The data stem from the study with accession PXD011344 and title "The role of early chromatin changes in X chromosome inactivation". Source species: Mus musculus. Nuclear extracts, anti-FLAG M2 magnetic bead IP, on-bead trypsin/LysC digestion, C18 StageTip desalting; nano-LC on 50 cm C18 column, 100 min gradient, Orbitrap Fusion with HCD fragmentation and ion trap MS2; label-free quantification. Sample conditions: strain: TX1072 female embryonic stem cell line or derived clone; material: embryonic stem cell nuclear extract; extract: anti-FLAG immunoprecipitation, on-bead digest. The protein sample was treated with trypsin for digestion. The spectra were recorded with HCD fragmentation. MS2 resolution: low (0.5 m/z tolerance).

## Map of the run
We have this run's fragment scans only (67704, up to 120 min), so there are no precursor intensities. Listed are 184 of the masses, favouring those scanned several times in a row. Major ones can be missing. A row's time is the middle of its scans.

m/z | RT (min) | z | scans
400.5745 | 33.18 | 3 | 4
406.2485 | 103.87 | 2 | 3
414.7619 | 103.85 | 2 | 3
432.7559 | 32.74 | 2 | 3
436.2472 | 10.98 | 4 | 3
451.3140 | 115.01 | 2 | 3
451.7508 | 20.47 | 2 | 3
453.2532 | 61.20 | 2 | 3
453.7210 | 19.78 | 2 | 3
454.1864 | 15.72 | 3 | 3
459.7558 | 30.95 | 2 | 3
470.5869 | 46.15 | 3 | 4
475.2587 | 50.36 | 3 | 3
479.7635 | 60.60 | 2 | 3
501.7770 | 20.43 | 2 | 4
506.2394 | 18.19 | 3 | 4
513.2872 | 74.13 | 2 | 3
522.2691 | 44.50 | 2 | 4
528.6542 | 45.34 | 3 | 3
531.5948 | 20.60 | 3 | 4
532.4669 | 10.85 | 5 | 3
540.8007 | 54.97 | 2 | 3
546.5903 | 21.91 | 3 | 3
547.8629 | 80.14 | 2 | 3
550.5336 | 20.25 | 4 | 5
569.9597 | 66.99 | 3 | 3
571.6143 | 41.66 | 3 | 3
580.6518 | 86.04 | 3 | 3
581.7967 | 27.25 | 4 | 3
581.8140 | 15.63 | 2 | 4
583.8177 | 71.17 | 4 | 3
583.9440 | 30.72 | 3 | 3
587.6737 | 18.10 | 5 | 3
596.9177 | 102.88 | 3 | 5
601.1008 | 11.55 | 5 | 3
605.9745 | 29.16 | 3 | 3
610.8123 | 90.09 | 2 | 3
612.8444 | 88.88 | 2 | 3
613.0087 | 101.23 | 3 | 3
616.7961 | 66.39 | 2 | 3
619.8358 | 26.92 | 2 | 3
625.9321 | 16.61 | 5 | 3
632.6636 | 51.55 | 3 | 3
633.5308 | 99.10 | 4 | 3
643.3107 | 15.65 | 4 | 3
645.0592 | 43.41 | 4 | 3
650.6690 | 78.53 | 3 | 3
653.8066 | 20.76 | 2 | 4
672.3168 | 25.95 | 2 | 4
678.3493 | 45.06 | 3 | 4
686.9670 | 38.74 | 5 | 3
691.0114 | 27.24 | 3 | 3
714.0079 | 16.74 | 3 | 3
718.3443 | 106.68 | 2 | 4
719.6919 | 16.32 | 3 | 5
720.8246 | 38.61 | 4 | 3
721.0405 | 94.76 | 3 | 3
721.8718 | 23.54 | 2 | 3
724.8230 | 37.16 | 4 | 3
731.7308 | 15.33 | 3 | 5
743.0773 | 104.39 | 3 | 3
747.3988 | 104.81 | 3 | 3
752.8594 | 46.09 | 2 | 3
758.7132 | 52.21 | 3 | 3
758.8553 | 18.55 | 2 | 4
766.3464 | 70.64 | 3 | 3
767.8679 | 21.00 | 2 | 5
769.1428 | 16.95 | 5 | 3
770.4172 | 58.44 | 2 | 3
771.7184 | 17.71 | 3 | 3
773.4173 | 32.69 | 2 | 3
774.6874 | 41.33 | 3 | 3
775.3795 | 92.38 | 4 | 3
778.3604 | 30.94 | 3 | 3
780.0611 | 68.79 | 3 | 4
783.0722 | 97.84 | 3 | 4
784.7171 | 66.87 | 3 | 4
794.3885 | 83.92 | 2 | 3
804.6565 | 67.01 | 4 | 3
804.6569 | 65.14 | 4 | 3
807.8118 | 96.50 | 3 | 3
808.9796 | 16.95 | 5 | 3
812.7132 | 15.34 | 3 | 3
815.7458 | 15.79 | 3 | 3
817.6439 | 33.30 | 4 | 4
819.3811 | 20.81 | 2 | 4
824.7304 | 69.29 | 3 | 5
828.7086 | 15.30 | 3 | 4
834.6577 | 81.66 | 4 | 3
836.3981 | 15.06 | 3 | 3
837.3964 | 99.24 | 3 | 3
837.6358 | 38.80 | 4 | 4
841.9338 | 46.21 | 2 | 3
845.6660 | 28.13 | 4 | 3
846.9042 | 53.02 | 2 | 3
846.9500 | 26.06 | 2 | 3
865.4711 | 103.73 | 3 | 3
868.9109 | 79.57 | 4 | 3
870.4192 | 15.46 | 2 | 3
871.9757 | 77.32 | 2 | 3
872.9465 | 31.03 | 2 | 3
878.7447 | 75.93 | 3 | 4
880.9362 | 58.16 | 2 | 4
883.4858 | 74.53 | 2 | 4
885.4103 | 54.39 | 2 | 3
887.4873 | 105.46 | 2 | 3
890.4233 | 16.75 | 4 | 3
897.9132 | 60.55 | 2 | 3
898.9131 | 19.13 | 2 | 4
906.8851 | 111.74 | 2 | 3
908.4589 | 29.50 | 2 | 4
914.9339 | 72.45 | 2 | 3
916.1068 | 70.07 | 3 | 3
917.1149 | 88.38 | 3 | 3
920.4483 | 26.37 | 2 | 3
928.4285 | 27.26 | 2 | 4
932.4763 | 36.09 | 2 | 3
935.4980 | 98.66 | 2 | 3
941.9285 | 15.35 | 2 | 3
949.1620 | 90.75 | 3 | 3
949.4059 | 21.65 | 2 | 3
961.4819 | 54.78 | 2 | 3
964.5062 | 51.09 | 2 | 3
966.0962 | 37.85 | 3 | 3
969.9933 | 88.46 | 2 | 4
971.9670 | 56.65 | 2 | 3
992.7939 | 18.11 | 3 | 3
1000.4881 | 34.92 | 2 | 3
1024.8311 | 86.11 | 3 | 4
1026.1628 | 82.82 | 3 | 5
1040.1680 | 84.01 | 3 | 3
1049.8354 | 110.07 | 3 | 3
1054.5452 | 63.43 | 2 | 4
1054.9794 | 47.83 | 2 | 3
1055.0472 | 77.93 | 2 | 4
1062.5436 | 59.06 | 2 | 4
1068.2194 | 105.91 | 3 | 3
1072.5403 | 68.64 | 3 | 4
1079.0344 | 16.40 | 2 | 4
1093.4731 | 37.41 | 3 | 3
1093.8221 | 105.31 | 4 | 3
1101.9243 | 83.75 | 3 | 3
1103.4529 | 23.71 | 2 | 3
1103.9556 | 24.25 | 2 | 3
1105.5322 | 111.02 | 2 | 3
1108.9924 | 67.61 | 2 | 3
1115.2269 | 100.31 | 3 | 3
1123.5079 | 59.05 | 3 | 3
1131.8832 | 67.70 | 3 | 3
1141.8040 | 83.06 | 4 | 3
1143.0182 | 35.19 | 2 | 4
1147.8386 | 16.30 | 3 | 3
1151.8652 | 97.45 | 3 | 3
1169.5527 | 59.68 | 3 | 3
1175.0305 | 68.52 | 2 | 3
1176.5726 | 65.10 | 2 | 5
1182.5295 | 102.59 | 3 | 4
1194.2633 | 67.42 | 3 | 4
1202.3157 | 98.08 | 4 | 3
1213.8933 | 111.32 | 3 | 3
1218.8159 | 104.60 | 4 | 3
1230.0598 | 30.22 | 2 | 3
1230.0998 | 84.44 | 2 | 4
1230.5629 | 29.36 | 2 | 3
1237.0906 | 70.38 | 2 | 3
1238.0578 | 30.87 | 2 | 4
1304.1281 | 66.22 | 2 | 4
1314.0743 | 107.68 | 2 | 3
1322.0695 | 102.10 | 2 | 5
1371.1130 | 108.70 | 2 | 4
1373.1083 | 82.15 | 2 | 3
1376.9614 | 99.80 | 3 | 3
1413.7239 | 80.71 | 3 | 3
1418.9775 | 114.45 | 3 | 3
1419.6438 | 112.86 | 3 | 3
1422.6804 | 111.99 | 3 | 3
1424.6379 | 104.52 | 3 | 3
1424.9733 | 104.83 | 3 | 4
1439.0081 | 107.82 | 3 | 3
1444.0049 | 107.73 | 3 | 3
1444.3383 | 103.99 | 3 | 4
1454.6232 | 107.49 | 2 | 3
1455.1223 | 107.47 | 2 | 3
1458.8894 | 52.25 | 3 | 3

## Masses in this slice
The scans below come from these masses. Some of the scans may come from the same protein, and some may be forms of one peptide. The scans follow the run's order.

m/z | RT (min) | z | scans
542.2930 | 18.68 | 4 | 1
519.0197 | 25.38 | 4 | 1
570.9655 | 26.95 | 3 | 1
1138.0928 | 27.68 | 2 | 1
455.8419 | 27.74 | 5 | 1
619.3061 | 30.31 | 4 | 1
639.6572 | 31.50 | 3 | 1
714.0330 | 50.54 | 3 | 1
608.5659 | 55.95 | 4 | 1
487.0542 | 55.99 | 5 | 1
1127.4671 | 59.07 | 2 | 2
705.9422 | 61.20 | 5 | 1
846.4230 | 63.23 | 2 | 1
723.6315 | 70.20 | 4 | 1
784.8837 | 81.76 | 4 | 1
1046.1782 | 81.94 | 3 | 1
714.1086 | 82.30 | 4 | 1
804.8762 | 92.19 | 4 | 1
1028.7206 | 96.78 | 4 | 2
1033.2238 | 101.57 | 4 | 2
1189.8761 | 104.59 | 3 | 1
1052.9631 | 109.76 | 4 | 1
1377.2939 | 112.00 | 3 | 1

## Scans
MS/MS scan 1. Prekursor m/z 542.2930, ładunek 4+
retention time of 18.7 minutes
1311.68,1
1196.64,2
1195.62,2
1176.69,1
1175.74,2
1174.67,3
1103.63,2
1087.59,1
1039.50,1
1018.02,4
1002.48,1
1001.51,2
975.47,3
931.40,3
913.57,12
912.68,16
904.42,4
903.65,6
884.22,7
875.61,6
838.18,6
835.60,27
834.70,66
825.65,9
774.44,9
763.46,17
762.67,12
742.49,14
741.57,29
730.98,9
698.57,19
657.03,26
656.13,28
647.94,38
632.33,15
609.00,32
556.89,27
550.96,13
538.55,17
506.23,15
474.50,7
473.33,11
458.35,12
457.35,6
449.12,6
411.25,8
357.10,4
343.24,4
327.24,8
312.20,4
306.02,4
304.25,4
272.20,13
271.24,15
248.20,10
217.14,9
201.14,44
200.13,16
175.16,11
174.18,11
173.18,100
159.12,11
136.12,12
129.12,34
Assignments: 473.33 y4, 975.47 y8, 1103.63 y9, 1174.67 y10, 1311.68 y11, 741.57 y13++, 834.70 y14++, 556.89 y14+++, 884.22 y15++, 912.68 y16++, 609.00 y16+++, 201.14 b2, 343.24 b4, 129.12 y1-H2O, 825.65 y14-H2O++, 903.65 y16-H2O++, 1001.51 b19-H2O++, 173.18 a2, 656.13 y18+++ or y11++, 136.12 imm(Y), 159.12 imm(W), 1175.74 y10 isotope
Peptide call: SLAAGVWGLHAQTHTYPTKK (almost certain, 99%)
From: Isoform 3 of Vasculin (Gpbp1, Q6NXH3-3) (or a close relative)

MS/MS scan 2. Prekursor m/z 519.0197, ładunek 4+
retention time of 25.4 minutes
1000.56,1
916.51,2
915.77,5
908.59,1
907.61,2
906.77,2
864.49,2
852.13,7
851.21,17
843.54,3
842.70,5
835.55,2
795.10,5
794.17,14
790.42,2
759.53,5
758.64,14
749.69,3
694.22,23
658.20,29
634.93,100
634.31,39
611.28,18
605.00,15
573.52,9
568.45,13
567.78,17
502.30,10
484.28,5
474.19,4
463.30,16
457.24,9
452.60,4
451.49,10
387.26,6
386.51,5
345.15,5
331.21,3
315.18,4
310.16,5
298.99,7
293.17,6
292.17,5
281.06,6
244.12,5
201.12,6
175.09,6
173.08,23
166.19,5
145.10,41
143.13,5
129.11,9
Assignments: 175.09 y1, 331.21 y2, 166.19 y2++, 451.49 y7++, 573.52 y9++, 694.22 y11++, 463.30 y11+++, 758.64 y12++, 794.17 y13++, 851.21 y14++, 567.78 y14+++, 915.77 y15++, 658.20 y17+++, 173.08 b2, 244.12 b3, 145.10 a2, 345.15 a4
Peptide call: TAAENAEKIEDELKAERR (almost certain, 99%)
From: Leucine-rich repeat flightless-interacting protein 2 (Lrrfip2, Q91WK0)

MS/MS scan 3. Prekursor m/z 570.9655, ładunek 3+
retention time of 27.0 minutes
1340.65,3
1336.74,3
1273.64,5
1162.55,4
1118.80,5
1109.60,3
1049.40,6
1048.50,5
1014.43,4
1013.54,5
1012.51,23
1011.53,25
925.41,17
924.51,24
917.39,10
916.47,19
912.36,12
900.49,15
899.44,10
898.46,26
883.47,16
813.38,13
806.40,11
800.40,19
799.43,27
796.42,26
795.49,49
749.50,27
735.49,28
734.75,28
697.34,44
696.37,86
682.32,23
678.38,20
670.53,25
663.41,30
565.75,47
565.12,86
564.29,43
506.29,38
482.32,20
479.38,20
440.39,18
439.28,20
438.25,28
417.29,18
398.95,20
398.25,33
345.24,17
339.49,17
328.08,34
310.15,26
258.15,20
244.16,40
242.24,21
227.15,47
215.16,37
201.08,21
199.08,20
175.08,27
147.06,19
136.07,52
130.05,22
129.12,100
Assignments: 147.06 y1, 310.15 y2, 438.25 y3, 696.37 y5, 795.49 y6, 398.25 y6++, 924.51 y7, 1011.53 y8, 506.29 y8++, 1340.65 y11, 734.75 y12++, 916.47 b8, 1273.64 b11, 129.12 y1-H2O, 678.38 y5-H2O, 482.32 b4-H2O, 682.32 b6-H2O, 898.46 b8-H2O, 215.16 a2, 565.12 precursor-H2O+++, 136.07 imm(Y), 697.34 y5 isotope, 796.42 y6 isotope, 899.44 b8-H2O isotope, 917.39 b8 isotope, 925.41 y7 isotope
Peptide call: ELKESLSEVEEKYK (almost certain, 99%)
From: a variant or close relative of Leucine-rich repeat flightless-interacting protein 2 (Lrrfip2, Q91WK0)

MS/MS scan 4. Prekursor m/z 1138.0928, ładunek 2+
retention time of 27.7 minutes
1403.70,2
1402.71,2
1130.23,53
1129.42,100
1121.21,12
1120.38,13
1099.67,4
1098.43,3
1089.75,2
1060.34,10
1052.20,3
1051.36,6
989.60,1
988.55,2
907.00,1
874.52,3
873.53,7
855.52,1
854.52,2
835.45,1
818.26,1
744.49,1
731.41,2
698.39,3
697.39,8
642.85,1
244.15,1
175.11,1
Assignments: 175.11 y1, 744.49 y7, 873.53 y8, 988.55 y9, 1060.34 y19++, 697.39 b6, 1402.71 b12, 1099.67 y10-H2O, 1129.42 precursor-H2O++, 698.39 b6 isotope, 874.52 y8 isotope, 989.60 y9 isotope, 1403.70 b12 isotope
Peptide call: RTPVKDRFSAEDEALSNIAR (highly likely, 90%)
From: Leucine-rich repeat flightless-interacting protein 2 (Lrrfip2, Q91WK0)

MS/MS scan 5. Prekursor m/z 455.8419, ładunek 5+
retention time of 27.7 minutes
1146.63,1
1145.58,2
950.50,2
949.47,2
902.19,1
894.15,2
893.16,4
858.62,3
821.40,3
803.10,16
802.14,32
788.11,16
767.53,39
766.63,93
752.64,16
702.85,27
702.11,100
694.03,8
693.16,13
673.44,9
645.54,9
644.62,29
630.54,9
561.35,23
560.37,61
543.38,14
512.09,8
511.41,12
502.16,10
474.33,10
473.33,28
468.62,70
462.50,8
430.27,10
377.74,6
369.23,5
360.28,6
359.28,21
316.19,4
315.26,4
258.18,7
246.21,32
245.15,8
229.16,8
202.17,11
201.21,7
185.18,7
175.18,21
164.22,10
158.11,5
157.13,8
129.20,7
Assignments: 175.18 y1, 246.21 y2, 359.28 y3, 473.33 y4, 560.37 y5, 673.44 y6, 258.18 b2, 644.62 b11++, 430.27 b11+++, 702.11 b12++, 468.62 b12+++, 766.63 b13++, 511.41 b13+++, 802.14 b14++, 858.62 b15++, 157.13 y1-H2O, 229.16 y2-NH3, 543.38 y5-NH3, 702.85 y13-H2O++, 693.16 b12-H2O++, 893.16 b16-H2O++, 129.20 a1, 360.28 y3 isotope, 474.33 y4 isotope, 561.35 y5 isotope
Peptide call: RTPVKDRFSAEDEALSNIAR (almost certain, 99%)
From: Leucine-rich repeat flightless-interacting protein 2 (Lrrfip2, Q91WK0)

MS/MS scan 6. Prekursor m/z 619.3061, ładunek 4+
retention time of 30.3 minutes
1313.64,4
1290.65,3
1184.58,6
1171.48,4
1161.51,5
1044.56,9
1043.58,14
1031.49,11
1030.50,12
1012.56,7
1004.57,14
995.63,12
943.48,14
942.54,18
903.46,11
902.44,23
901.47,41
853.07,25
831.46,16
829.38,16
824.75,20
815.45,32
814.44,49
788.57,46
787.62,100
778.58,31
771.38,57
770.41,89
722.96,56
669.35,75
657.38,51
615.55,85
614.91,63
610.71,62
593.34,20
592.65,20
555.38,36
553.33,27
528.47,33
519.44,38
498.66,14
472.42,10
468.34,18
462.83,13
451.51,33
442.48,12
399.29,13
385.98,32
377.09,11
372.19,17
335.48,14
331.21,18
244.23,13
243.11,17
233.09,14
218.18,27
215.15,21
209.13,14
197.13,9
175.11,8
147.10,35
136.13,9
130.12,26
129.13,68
Assignments: 147.10 y1, 218.18 y2, 331.21 y3, 468.34 y4, 555.38 y5, 669.35 y6, 335.48 y6++, 770.41 y7, 385.98 y7++, 901.47 y8, 451.51 y8++, 1030.50 y9, 1161.51 y10, 1290.65 y11, 243.11 b2, 399.29 b3, 814.44 b7, 942.54 b8, 528.47 b9++, 1184.58 b10, 1313.64 b11, 657.38 b11++, 722.96 b12++, 787.62 b13++, 853.07 b14++, 129.13 y1-H2O, 1012.56 y9-H2O, 553.33 b5-H2O, 778.58 b13-H2O++, 215.15 a2, 592.65 y15+++ or b10++, 614.91 precursor-H2O++++, 771.38 y7 isotope, 815.45 b7 isotope, 902.44 y8 isotope
Peptide call: ELRTAQDKIEEMEMTNSHLAK (almost certain, 99%)
From: Leucine-rich repeat flightless-interacting protein 2 (Lrrfip2, Q91WK0)

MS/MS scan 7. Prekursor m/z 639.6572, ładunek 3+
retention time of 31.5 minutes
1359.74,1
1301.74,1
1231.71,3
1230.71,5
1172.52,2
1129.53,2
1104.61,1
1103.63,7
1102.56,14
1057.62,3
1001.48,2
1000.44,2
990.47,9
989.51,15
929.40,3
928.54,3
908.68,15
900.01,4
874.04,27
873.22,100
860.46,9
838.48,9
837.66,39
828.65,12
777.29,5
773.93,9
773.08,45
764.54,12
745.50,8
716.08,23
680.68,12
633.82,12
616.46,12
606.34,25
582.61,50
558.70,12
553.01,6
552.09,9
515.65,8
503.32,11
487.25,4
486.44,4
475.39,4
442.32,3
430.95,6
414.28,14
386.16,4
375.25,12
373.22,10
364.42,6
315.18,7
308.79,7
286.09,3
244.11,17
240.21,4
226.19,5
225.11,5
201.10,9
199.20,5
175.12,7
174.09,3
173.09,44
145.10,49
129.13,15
Relative to scan 2, this peptide measures about 156.10 Da lighter. The peaks in common include scan 2's b2, b3 and y1. Shifted by that mass, divided by the ion's charge: scan 2's y12++ to 680.68 (y11++ here), y13++ to 716.08 (y12++ here), y14++ to 773.08 (y13++ here), y15++ to 837.66 (y14++ here), y17+++ to 606.34 (y16+++ here).
Assignments: 175.12 y1, 375.25 y3, 503.32 y4, 616.46 y5, 308.79 y5++, 745.50 y6, 860.46 y7, 430.95 y7++, 989.51 y8, 1102.56 y9, 552.09 y9++, 1230.71 y10, 1359.74 y11, 680.68 y11++, 716.08 y12++, 773.08 y13++, 837.66 y14++, 558.70 y14+++, 873.22 y15++, 582.61 y15+++, 908.68 y16++, 606.34 y16+++, 173.09 b2, 244.11 b3, 373.22 b4, 487.25 b5, 928.54 b9, 1057.62 b10, 1172.52 b11, 1301.74 b12, 286.09 y2-H2O, 828.65 y14-H2O++, 226.19 b3-H2O, 145.10 a2, 633.82 precursor-H2O+++, 990.47 y8 isotope, 1103.63 y9 isotope, 1231.71 y10 isotope
Peptide call: TAAENAEKIEDELKAER (almost certain, 99%)
From: Leucine-rich repeat flightless-interacting protein 2 (Lrrfip2, Q91WK0)

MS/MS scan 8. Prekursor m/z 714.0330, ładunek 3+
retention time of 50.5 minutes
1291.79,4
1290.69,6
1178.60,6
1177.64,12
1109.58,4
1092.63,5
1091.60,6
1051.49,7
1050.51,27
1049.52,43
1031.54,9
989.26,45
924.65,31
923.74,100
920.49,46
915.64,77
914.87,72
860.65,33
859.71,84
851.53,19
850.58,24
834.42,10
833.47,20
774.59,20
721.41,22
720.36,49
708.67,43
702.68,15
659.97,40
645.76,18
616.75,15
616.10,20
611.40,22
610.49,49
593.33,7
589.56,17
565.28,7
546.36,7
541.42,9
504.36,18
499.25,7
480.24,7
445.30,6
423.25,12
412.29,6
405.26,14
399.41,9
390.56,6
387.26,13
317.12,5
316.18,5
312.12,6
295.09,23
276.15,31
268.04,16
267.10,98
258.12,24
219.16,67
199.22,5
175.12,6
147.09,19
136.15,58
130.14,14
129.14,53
Assignments: 147.09 y1, 276.15 y2, 405.26 y3, 504.36 y4, 317.12 y5++, 720.36 y6, 833.47 y7, 920.49 y8, 1049.52 y9, 1177.64 y10, 589.56 y10++, 1290.69 y11, 774.59 y13++, 859.71 y15++, 923.74 y16++, 616.10 y16+++, 989.26 y17++, 659.97 y17+++, 295.09 b2, 423.25 b3, 480.24 b4, 593.33 b5, 1091.60 b9, 546.36 b9++, 129.14 y1-H2O, 258.12 y2-H2O, 1031.54 y9-H2O, 267.10 a2, 565.28 a5, 387.26 y3-H2O or y10-H2O+++, 850.58 b7 or y15-H2O++, 136.15 imm(Y), 834.42 y7 isotope, 1050.51 y9 isotope, 1092.63 b9 isotope, 1178.60 y10 isotope, 1291.79 y11 isotope
Peptide call: YMQGLKELKESLSEVEEK (almost certain, 99%)
From: a variant or close relative of Leucine-rich repeat flightless-interacting protein 2 (Lrrfip2, Q91WK0)

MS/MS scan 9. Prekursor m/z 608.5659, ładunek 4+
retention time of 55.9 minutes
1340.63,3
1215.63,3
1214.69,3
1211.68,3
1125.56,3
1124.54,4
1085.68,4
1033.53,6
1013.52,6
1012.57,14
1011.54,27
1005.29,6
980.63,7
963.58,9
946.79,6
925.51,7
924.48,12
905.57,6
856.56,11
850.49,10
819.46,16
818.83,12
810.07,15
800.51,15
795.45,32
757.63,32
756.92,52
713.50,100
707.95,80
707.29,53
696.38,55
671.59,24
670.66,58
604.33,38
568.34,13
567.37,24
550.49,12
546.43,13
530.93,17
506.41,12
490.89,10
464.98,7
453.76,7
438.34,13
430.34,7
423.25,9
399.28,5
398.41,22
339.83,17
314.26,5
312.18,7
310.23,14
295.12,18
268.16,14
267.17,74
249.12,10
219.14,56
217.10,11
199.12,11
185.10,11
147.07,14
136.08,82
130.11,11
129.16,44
Compared with scan 8, this peptide measures about 291.16 Da heavier. The peaks in common include that scan's b2, b3 and y1. Moved by the same mass: that scan's y2 to 567.37 (y4 here), y3 to 696.38 (y5 here), y4 to 795.45 (y6 here), y6 to 1011.54 (y8 here), y7 to 1124.54 (y9 here).
Assignments: 147.07 y1, 310.23 y2, 438.34 y3, 567.37 y4, 696.38 y5, 795.45 y6, 398.41 y6++, 924.48 y7, 1011.54 y8, 506.41 y8++, 1124.54 y9, 1211.68 y10, 1340.63 y11, 1005.29 y17++, 713.50 y18+++, 756.92 y19+++, 295.12 b2, 423.25 b3, 850.49 b7, 963.58 b8, 818.83 b14++, 129.16 y1-H2O, 810.07 b14-H2O++, 267.17 a2, 546.43 b9++ or b14+++, 670.66 y17+++ or y11++, 604.33 precursor-H2O++++, 136.08 imm(Y), 925.51 y7 isotope, 1012.57 y8 isotope, 1125.56 y9 isotope
Peptide call: YMQGLKELKESLSEVEEKYK (almost certain, 99%)
From: a variant or close relative of Leucine-rich repeat flightless-interacting protein 2 (Lrrfip2, Q91WK0)

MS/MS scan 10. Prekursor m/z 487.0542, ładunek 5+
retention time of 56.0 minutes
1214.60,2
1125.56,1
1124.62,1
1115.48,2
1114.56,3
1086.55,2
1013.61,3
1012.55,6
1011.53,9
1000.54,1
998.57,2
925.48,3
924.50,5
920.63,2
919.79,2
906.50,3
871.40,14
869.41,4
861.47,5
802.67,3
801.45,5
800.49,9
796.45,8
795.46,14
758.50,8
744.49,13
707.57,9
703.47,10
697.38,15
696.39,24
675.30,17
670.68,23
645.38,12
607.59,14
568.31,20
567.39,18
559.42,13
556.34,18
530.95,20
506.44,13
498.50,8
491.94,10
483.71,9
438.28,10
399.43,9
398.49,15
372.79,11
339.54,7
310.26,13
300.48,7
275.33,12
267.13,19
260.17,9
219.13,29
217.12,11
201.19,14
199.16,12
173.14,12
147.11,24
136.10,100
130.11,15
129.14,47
The same neutral mass as scan 9, in a different charge state and at about the same time. The peaks in common include that scan's y4, y5, y6, y6++, y7, y8, y8++ and y9.
Assignments: 147.11 y1, 310.26 y2, 438.28 y3, 567.39 y4, 696.39 y5, 795.46 y6, 398.49 y6++, 924.50 y7, 1011.53 y8, 506.44 y8++, 1124.62 y9, 129.14 y1-H2O, 906.50 y7-H2O, 703.47 b6-H2O, 267.13 a2, 670.68 y17+++ or y11++, 483.71 precursor-H2O^5, 136.10 imm(Y), 796.45 y6 isotope, 925.48 y7 isotope, 1012.55 y8 isotope
Peptide call: YMQGLKELKESLSEVEEKYK (almost certain, 99%)
From: a variant or close relative of Leucine-rich repeat flightless-interacting protein 2 (Lrrfip2, Q91WK0)

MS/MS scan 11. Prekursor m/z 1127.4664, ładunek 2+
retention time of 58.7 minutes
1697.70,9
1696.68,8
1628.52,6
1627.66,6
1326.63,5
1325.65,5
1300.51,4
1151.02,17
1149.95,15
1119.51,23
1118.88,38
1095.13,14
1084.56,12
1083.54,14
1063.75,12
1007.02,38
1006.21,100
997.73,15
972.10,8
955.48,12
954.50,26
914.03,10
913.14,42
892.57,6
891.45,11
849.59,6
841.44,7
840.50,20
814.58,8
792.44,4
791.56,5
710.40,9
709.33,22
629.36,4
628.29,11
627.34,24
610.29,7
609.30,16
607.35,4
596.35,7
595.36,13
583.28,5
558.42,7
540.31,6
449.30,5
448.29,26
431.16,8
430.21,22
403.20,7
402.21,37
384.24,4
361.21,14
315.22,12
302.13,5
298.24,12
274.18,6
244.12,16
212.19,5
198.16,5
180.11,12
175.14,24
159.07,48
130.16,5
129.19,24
Assignments: 175.14 y1, 361.21 y2, 448.29 y3, 595.36 y4, 709.33 y5, 840.50 y6, 954.50 y7, 1083.54 y8, 1696.68 y14, 913.14 y15++, 1006.21 y16++, 1063.75 y17++, 129.19 b2, 244.12 b3, 430.21 b4, 558.42 b5, 1300.51 b12, 540.31 b5-H2O, 402.21 a4, 1118.88 precursor-H2O++, 159.07 imm(W), 431.16 b4 isotope, 449.30 y3 isotope, 596.35 y4 isotope, 710.40 y5 isotope, 841.44 y6 isotope, 955.48 y7 isotope, 1084.56 y8 isotope, 1697.70 y14 isotope
Peptide call: AGDWKCPNP[Oxidation]T[Dehydrated]CENMNFSWR (about even, 45%); alternatively AGDWKCP[Oxidation]NPT[Dehydrated]CENMNFSWR (about even, 40%); alternatively something else (less likely, 15%)
Positional isomers that this scan does not fully resolve.
From: RNA-binding protein FUS (Fus, P56959)

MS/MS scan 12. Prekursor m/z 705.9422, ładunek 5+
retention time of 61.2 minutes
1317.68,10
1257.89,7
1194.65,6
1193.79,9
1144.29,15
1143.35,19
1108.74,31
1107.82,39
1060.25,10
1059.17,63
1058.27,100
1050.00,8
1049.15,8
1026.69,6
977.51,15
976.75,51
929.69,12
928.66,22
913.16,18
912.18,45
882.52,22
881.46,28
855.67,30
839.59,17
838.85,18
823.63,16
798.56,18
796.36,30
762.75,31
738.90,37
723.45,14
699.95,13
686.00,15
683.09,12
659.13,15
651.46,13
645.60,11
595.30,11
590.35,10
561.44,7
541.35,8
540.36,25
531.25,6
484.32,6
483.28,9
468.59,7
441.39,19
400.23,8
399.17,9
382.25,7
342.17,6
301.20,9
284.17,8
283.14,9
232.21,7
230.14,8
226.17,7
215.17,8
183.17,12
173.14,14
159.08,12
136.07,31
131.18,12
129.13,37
Assignments: 226.17 y3++, 651.46 y5, 561.44 y9++, 683.09 y11++, 855.67 y14++, 912.18 y15++, 976.75 y16++, 1058.27 y17++, 1107.82 y18++, 738.90 y18+++, 1143.35 y19++, 762.75 y19+++, 1193.79 y20++, 796.36 y20+++, 1257.89 y22++, 838.85 y22+++, 159.08 b2, 483.28 b5, 540.36 b6, 881.46 b9, 441.39 b9++, 1049.15 y17-H2O++, 131.18 a2, 136.07 imm(Y), 541.35 b6 isotope
Peptide call: SAKPVGPEDMGATAVYELDTEKDRDAQSIFER (almost certain, 99%)
From: Ring finger protein 113A1 (Rnf113a1, Q8R3P8)

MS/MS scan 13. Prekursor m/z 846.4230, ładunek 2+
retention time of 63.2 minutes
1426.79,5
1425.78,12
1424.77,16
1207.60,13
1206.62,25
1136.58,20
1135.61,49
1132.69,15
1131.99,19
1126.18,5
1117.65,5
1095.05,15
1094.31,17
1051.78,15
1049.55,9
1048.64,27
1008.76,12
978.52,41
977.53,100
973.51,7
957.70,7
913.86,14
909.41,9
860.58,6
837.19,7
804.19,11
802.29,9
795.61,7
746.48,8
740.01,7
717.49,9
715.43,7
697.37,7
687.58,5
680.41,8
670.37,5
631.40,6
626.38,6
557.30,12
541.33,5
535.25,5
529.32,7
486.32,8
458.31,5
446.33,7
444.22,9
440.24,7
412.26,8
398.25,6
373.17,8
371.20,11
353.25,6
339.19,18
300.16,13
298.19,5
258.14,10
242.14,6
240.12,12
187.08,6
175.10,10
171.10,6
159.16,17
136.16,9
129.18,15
Assignments: 175.10 y1, 680.41 y6, 977.53 y9, 1048.64 y10, 1135.61 y11, 1206.62 y12, 171.10 b2, 300.16 b3, 486.32 b4, 557.30 b5, 715.43 b7, 1117.65 y11-H2O, 626.38 b6-H2O, 697.37 b7-H2O, 458.31 a4, 529.32 a5, 136.16 imm(Y), 159.16 imm(W), 978.52 y9 isotope, 1049.55 y10 isotope, 1136.58 y11 isotope, 1207.60 y12 isotope
Peptide call: LGEWASAPAEATGLYR (almost certain, 99%)
From: Actin-associated protein FAM107A (Fam107a, A0A5S8E879)

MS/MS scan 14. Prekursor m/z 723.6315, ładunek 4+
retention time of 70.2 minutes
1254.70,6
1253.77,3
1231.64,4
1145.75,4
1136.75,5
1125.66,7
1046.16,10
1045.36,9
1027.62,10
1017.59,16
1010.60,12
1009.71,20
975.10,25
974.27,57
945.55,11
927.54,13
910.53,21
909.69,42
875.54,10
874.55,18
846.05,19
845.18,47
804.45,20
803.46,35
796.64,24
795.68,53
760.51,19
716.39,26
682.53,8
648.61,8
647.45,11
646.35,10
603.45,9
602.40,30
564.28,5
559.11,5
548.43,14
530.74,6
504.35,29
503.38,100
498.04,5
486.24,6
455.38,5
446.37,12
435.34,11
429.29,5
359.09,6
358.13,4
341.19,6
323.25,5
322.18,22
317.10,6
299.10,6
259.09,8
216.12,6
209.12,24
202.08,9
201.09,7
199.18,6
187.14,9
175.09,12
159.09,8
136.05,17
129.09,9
Assignments: 175.09 y1, 446.37 y4, 503.38 y5, 602.40 y6, 716.39 y7, 803.46 y8, 874.55 y9, 945.55 y10, 209.12 b2, 322.18 b3, 435.34 b4, 548.43 b5, 927.54 b8, 1125.66 b10, 1253.77 b11, 795.68 b14++, 845.18 b15++, 909.69 b16++, 974.27 b17++, 1009.71 b18++, 1045.36 b19++, 1145.75 b21++, 341.19 y3-H2O, 429.29 y4-NH3, 486.24 y5-NH3, 1136.75 b21-H2O++, 136.05 imm(Y), 504.35 y5 isotope, 603.45 y6 isotope, 804.45 y8 isotope, 875.54 y9 isotope
Peptide call: AHLLLTDYVVQHQAVEEAASNVGSLAR (almost certain, 99%)
From: Transmembrane protein 39A (Tmem39a, Q9CYC3)

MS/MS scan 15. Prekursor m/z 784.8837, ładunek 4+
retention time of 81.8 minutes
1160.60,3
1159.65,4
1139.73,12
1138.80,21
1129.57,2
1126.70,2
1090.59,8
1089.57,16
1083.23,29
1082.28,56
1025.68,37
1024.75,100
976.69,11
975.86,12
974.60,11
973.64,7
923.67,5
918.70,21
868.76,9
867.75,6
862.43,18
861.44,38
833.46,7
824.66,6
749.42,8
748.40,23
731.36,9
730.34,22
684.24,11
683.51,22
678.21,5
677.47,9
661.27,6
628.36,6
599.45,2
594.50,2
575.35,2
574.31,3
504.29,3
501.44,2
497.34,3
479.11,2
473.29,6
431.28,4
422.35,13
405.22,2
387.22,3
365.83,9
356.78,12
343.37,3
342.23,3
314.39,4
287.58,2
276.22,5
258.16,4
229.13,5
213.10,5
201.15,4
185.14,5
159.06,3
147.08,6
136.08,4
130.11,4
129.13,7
Assignments: 147.08 y1, 276.22 y2, 405.22 y3, 504.29 y4, 833.46 y7, 824.66 y14++, 918.70 y16++, 1024.75 y18++, 683.51 y18+++, 1082.28 y19++, 1138.80 y20++, 473.29 b5, 574.31 b6, 661.27 b7, 748.40 b8, 861.44 b9, 431.28 b9++, 974.60 b10, 1089.57 b11, 258.16 y2-H2O, 387.22 y3-H2O, 730.34 b8-H2O, 749.42 b8 isotope, 862.43 b9 isotope, 1090.59 b11 isotope
Peptide call: RGSGDTSSLIDPDTSLSELRESLSEVEEK (almost certain, 99%)
From: Leucine-rich repeat flightless-interacting protein 2 (Lrrfip2, Q91WK0)

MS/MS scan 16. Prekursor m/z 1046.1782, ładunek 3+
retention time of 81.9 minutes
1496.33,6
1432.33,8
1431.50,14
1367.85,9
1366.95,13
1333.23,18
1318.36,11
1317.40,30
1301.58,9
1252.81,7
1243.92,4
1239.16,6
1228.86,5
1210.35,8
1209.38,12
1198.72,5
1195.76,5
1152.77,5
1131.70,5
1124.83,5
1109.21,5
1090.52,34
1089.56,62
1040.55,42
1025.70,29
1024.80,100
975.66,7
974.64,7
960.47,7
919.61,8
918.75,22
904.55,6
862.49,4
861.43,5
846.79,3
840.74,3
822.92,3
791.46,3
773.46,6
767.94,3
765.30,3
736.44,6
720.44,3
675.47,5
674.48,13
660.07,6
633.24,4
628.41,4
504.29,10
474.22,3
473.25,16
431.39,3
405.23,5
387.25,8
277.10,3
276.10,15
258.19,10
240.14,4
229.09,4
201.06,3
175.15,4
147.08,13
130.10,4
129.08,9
Same neutral mass as scan 15, in a different charge state and at about the same time. Shared peaks include scan 15's b9++, b11, y1, y2, y3, y4, y16++ and y18++.
Assignments: 147.08 y1, 276.10 y2, 405.23 y3, 504.29 y4, 633.24 y5, 660.07 y11++, 767.94 y13++, 918.75 y16++, 1024.80 y18++, 473.25 b5, 861.43 b9, 431.39 b9++, 1089.56 b11, 1301.58 b13, 1109.21 b21++, 1152.77 b22++, 1209.38 b23++, 1252.81 b24++, 1317.40 b25++, 1366.95 b26++, 1431.50 b27++, 258.19 y2-H2O, 387.25 y3-H2O, 736.44 b15-H2O++, 129.08 a1 or y1-H2O, 1040.55 precursor-H2O+++, 474.22 b5 isotope, 862.49 b9 isotope, 1090.52 b11 isotope
Peptide call: RGSGDTSSLIDPDTSLSELRESLSEVEEK (almost certain, 99%)
From: Leucine-rich repeat flightless-interacting protein 2 (Lrrfip2, Q91WK0)

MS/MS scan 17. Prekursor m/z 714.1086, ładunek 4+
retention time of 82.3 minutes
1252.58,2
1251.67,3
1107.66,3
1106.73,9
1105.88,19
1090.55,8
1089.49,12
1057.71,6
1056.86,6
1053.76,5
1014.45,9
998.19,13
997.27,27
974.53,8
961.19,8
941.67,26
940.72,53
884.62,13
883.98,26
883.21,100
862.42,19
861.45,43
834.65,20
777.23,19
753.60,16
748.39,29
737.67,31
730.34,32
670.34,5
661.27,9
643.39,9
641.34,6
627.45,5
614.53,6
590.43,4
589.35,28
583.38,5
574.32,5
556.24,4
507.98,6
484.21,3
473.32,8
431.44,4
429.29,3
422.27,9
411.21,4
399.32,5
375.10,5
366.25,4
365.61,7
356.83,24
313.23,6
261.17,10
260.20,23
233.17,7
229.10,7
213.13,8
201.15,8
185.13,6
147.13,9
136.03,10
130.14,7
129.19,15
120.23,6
Assignments: 147.13 y1, 260.20 y2, 1251.67 y10, 777.23 y13++, 834.65 y14++, 883.21 y15++, 589.35 y15+++, 940.72 y16++, 997.27 y17++, 1053.76 y18++, 473.32 b5, 574.32 b6, 661.27 b7, 861.45 b9, 431.44 b9++, 974.53 b10, 1089.49 b11, 556.24 b6-H2O, 730.34 b8-H2O, 129.19 a1 or y1-H2O, 748.39 b8 or y6-H2O, 136.03 imm(Y), 862.42 b9 isotope, 1090.55 b11 isotope, 1252.58 y10 isotope
Peptide call: RGSGDTSSLIDPDTSLSELRDIYDLK (almost certain, 99%)
From: a variant or close relative of Leucine-rich repeat flightless-interacting protein 2 (Lrrfip2, Q91WK0)

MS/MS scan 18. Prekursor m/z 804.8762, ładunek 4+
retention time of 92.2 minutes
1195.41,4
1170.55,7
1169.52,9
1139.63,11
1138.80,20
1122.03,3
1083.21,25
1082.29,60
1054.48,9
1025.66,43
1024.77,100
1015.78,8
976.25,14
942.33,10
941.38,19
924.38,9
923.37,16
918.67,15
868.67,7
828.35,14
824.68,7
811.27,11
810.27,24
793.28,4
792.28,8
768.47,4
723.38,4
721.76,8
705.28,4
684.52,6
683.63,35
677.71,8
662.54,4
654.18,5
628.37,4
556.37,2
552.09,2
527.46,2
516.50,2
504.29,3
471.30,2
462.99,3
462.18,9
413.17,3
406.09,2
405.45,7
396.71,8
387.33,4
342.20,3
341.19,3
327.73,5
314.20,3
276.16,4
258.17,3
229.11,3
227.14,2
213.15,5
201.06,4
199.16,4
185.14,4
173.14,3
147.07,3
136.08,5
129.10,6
Against scan 16, the neutral mass is about 79.96 Da heavier. The peaks in common include that scan's y1, y2, y4, y16++ and y18++. Moved by the same mass, divided by the ion's charge: scan 16's b9 to 941.38, b9++ to 471.30, b11 to 1169.52.
Assignments: 147.07 y1, 276.16 y2, 504.29 y4, 824.68 y14++, 918.67 y16++, 976.25 y17++, 1024.77 y18++, 683.63 y18+++, 1082.29 y19++, 1138.80 y20++, 1195.41 y21++, 654.18 b6, 327.73 b6++, 828.35 b8, 941.38 b9, 471.30 b9++, 1054.48 b10, 1169.52 b11, 258.17 y2-H2O, 556.37 b6-H3PO4, 810.27 b8-H2O, 923.37 b9-H2O, 677.71 y18-H2O+++ or y18-NH3+++, 811.27 b8-H2O isotope, 942.33 b9 isotope, 1170.55 b11 isotope
Peptide call: RGS[Phospho]GDTSSLIDPDTSLSELRESLSEVEEK (more likely than not, 70%); alternatively RGSGDT[Phospho]SSLIDPDTSLSELRESLSEVEEK (less likely, 20%); alternatively RGSGDTS[Phospho]SLIDPDTSLSELRESLSEVEEK (less likely, 5%)
Positional isomers that this scan does not fully resolve.
From: Leucine-rich repeat flightless-interacting protein 2 (Lrrfip2, Q91WK0)

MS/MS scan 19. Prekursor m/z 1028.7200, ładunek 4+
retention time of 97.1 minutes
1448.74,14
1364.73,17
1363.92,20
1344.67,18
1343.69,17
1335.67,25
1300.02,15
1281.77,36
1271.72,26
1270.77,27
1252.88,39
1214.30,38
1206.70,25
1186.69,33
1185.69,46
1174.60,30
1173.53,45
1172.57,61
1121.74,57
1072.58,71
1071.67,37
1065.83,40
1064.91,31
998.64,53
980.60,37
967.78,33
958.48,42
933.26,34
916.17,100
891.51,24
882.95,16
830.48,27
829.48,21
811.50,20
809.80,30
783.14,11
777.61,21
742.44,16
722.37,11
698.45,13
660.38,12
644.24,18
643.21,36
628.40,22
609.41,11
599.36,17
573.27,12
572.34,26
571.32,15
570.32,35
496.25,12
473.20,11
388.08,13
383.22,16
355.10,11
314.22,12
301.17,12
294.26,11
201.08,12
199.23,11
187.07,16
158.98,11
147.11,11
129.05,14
Assignments: 147.11 y1, 294.26 y2, 572.34 y4, 643.21 y5, 742.44 y6, 829.48 y7, 958.48 y8, 1071.67 y9, 1172.57 y10, 1271.72 y11, 301.17 b3, 388.08 b4, 628.40 b11++, 998.64 b18++, 1072.58 b19++, 1121.74 b20++, 1300.02 b24++, 1363.92 b25++, 129.05 y1-H2O, 811.50 y7-H2O, 573.27 y4 isotope, 644.24 y5 isotope, 1173.53 y10 isotope
Peptide call: DQGSRHDSEQDN[Ammonia-loss]SDNNTIFVQGLGENVTIESVADYFK (about even, 45%); alternatively DQGSRHDSEQDNSDN[Ammonia-loss]NTIFVQGLGENVTIESVADYFK (less likely, 10%); alternatively DQGSRHDSEQDNSDNN[Ammonia-loss]TIFVQGLGENVTIESVADYFK (less likely, 5%); alternatively something else (about even, 40%)
Positional isomers that this scan does not fully resolve.
From: RNA-binding protein FUS (Fus, P56959), if the peptide is right

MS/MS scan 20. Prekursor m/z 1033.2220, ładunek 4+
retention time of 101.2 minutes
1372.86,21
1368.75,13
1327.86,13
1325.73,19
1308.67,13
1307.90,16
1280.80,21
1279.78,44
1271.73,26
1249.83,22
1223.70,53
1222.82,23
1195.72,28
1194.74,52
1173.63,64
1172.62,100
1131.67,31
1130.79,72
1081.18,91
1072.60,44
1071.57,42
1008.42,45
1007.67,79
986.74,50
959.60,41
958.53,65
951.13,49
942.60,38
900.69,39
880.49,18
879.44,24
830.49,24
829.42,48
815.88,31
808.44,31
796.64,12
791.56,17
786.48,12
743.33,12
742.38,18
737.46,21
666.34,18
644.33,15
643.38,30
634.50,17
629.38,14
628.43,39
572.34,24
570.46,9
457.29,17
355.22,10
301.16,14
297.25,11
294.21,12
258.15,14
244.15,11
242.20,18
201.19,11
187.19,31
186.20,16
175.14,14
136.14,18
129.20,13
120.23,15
Assignments: 294.21 y2, 457.29 y3, 572.34 y4, 643.38 y5, 742.38 y6, 829.42 y7, 958.53 y8, 1071.57 y9, 1172.62 y10, 1271.73 y11, 1222.82 y22++, 244.15 b2, 301.16 b3, 628.43 b11++, 900.69 b16++, 951.13 b17++, 1007.67 b18++, 1081.18 b19++, 1130.79 b20++, 1194.74 b21++, 815.88 b22+++, 1372.86 b25++, 986.74 b27+++, 129.20 y1-H2O, 1368.75 y12-NH3, 786.48 b14++ or y14++, 1279.78 y23++ or b23++, 120.23 imm(F), 136.14 imm(Y), 644.33 y5 isotope, 830.49 y7 isotope, 959.60 y8 isotope, 1173.63 y10 isotope
Peptide call: DQGSRHDSEQDNSDNNTIFVQGLGENVTIESVADYFK with an M+1 precursor (less likely, 35%); alternatively DQGSRHDSEQDNSDNN[Deamidated]TIFVQGLGENVTIESVADYFK (less likely, 15%); alternatively DQGSRHDSEQDN[Deamidated]SDNNTIFVQGLGENVTIESVADYFK (less likely, 15%); alternatively DQGSRHDSEQDNSDN[Deamidated]NTIFVQGLGENVTIESVADYFK (less likely, 10%); alternatively something else (less likely, 25%)
From: RNA-binding protein FUS (Fus, P56959), if the peptide is right

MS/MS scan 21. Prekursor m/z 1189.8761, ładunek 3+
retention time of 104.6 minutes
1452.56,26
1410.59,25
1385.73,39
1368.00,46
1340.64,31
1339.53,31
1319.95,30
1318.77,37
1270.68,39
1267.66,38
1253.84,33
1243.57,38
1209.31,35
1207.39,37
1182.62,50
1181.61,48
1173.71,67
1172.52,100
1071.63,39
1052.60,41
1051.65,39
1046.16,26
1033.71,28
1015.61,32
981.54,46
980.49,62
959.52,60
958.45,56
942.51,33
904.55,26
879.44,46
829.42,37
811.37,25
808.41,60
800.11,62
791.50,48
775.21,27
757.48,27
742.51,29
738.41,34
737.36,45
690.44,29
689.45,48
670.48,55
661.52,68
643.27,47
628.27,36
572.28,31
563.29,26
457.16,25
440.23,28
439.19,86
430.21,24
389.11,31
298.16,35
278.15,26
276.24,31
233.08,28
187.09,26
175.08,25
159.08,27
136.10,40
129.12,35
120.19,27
Assignments: 457.16 y3, 572.28 y4, 643.27 y5, 742.51 y6, 829.42 y7, 958.45 y8, 1071.63 y9, 1172.52 y10, 1385.73 y12, 808.41 b7, 1339.53 b12, 670.48 b12++, 1452.56 b13, 942.51 b17++, 129.12 y1-H2O, 276.24 y2-H2O, 811.37 y7-H2O, 120.19 imm(F), 136.10 imm(Y), 1173.71 y10 isotope, 1340.64 b12 isotope
Peptide call: HD[Dehydrated]SEQDNSDNNTIFVQGLGENVTIESVADYFK (less likely, 20%); alternatively HDSEQD[Dehydrated]NSDNNTIFVQGLGENVTIESVADYFK (less likely, 20%); alternatively HDS[Dehydrated]EQDNSDNNTIFVQGLGENVTIESVADYFK (less likely, 15%); alternatively HDSE[Dehydrated]QDNSDNNTIFVQGLGENVTIESVADYFK (less likely, 15%); alternatively something else (less likely, 30%)
Positional isomers that this scan does not fully resolve.
From: RNA-binding protein FUS (Fus, P56959), if the peptide is right

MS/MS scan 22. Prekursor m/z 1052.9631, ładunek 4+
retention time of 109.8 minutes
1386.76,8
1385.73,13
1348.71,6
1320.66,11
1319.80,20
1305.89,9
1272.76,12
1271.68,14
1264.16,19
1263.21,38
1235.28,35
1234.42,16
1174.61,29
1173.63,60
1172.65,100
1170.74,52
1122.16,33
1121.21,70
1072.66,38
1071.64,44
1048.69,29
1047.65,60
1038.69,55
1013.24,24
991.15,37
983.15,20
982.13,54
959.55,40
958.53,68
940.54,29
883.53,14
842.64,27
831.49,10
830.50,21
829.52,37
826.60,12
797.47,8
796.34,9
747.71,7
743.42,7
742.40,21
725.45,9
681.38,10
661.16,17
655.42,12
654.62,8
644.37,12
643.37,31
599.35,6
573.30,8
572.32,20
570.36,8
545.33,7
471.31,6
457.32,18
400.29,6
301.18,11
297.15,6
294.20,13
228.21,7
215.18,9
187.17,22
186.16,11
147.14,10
Assignments: 147.14 y1, 294.20 y2, 457.32 y3, 572.32 y4, 643.37 y5, 742.40 y6, 829.52 y7, 958.53 y8, 1071.64 y9, 1172.65 y10, 1271.68 y11, 1385.73 y12, 301.18 b3, 681.38 b6, 796.34 b7, 826.60 b14++, 991.15 b17++, 1047.65 b18++, 1121.21 b19++, 1170.74 b20++, 1234.42 b21++, 1263.21 b22++, 842.64 b22+++, 1319.80 b23++, 1013.24 b27+++, 725.45 y6-NH3, 1038.69 b18-H2O++, 883.53 b8 or b15++, 940.54 y8-H2O or b16++, 573.30 y4 isotope, 644.37 y5 isotope, 743.42 y6 isotope, 830.50 y7 isotope, 959.55 y8 isotope, 1173.63 y10 isotope, 1272.76 y11 isotope, 1386.76 y12 isotope
Peptide call: DQGSRHDSEQDNS[Phospho]DNNTIFVQGLGENVTIESVADYFK (less likely, 35%); alternatively DQGSRHDS[Phospho]EQDNSDNNTIFVQGLGENVTIESVADYFK (less likely, 30%); alternatively DQGS[Phospho]RHDSEQDNSDNNTIFVQGLGENVTIESVADYFK (less likely, 20%); alternatively DQGSRHDSEQDNSDNNT[Phospho]IFVQGLGENVTIESVADYFK (less likely, 10%)
Positional isomers that this scan does not fully resolve.
From: RNA-binding protein FUS (Fus, P56959)

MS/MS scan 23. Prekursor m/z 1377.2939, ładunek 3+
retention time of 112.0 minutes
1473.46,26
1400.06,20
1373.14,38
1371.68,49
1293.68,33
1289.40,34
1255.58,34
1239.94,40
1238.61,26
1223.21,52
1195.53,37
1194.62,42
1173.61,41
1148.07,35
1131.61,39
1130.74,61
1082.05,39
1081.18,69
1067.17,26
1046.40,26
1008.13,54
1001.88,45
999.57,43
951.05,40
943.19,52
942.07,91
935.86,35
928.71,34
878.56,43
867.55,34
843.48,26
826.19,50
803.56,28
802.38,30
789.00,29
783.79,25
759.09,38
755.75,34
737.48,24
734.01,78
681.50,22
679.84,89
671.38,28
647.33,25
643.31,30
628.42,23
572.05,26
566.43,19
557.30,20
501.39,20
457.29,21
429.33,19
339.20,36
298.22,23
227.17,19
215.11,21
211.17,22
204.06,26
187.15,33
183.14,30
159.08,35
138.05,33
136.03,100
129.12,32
Assignments: 457.29 y3, 572.05 y4, 643.31 y5, 681.50 b6, 1255.58 b11, 628.42 b11++, 843.48 b15++, 951.05 b17++, 1081.18 b19++, 1130.74 b20++, 1194.62 b21++, 129.12 y1-H2O, 227.17 b2-NH3, 1238.61 b11-NH3, 136.03 imm(Y)
Peptide call: DQGSRHDSEQDNSDNNTIFVQGLGENVTIESVADYFK with an M+1 precursor (more likely than not, 70%); alternatively DQGSRHDSEQDNSDN[Deamidated]NTIFVQGLGENVTIESVADYFK (less likely, 5%); alternatively something else (less likely, 25%)
From: RNA-binding protein FUS (Fus, P56959), if the peptide is right

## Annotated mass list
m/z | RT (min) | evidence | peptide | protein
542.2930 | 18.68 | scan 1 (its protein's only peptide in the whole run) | SLAAGVWGLHAQTHTYPTKK | Gpbp1 (or a close relative) (rests on one peptide)
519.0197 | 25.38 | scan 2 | TAAENAEKIEDELKAERR | Lrrfip2
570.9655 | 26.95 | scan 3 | ELKESLSEVEEKYK | a variant or close relative of Lrrfip2
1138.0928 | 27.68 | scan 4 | RTPVKDRFSAEDEALSNIAR | Lrrfip2
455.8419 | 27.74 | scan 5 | RTPVKDRFSAEDEALSNIAR | Lrrfip2
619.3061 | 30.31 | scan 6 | ELRTAQDKIEEMEMTNSHLAK | Lrrfip2
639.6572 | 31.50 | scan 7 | TAAENAEKIEDELKAER | Lrrfip2
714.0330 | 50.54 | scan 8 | YMQGLKELKESLSEVEEK | a variant or close relative of Lrrfip2
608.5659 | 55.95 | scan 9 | YMQGLKELKESLSEVEEKYK | a variant or close relative of Lrrfip2
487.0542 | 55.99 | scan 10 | YMQGLKELKESLSEVEEKYK | a variant or close relative of Lrrfip2
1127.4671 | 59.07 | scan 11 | AGDWKCPNP[Oxidation]T[Dehydrated]CENMNFSWR (site uncertain) | Fus
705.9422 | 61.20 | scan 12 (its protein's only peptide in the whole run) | SAKPVGPEDMGATAVYELDTEKDRDAQSIFER | Rnf113a1 (rests on one peptide)
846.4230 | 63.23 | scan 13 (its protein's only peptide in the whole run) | LGEWASAPAEATGLYR | Fam107a (rests on one peptide)
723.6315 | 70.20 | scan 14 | AHLLLTDYVVQHQAVEEAASNVGSLAR | Tmem39a
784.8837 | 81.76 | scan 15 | RGSGDTSSLIDPDTSLSELRESLSEVEEK | Lrrfip2
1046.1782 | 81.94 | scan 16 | RGSGDTSSLIDPDTSLSELRESLSEVEEK | Lrrfip2
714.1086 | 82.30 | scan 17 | RGSGDTSSLIDPDTSLSELRDIYDLK | a variant or close relative of Lrrfip2
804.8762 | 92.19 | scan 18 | RGS[Phospho]GDTSSLIDPDTSLSELRESLSEVEEK (site uncertain) | Lrrfip2
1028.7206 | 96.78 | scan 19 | DQGSRHDSEQDN[Ammonia-loss]SDNNTIFVQGLGENVTIESVADYFK (only a guess) | Fus, if the peptide is right
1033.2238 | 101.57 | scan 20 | DQGSRHDSEQDNSDNNTIFVQGLGENVTIESVADYFK with an M+1 precursor (only a guess) | Fus, if the peptide is right
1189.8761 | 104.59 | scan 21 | HD[Dehydrated]SEQDNSDNNTIFVQGLGENVTIESVADYFK (only a guess) | Fus, if the peptide is right
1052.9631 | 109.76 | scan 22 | DQGSRHDSEQDNS[Phospho]DNNTIFVQGLGENVTIESVADYFK (site uncertain) | Fus
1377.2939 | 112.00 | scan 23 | DQGSRHDSEQDNSDNNTIFVQGLGENVTIESVADYFK with an M+1 precursor (uncertain) | Fus, if the peptide is right

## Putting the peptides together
- Scans 2, 3, 4, 5, 6, 7, 8, 9, 10, 15, 16, 17 and 18: 9 peptides of Leucine-rich repeat flightless-interacting protein 2 (Lrrfip2, Q91WK0) or of its close relatives.
- Scans 11 and 22: 2 peptides of RNA-binding protein FUS (Fus, P56959). These scans cover residues 263-299 and 416-434 of its 518 residues. Scans 19, 20, 21 and 23 may belong here too.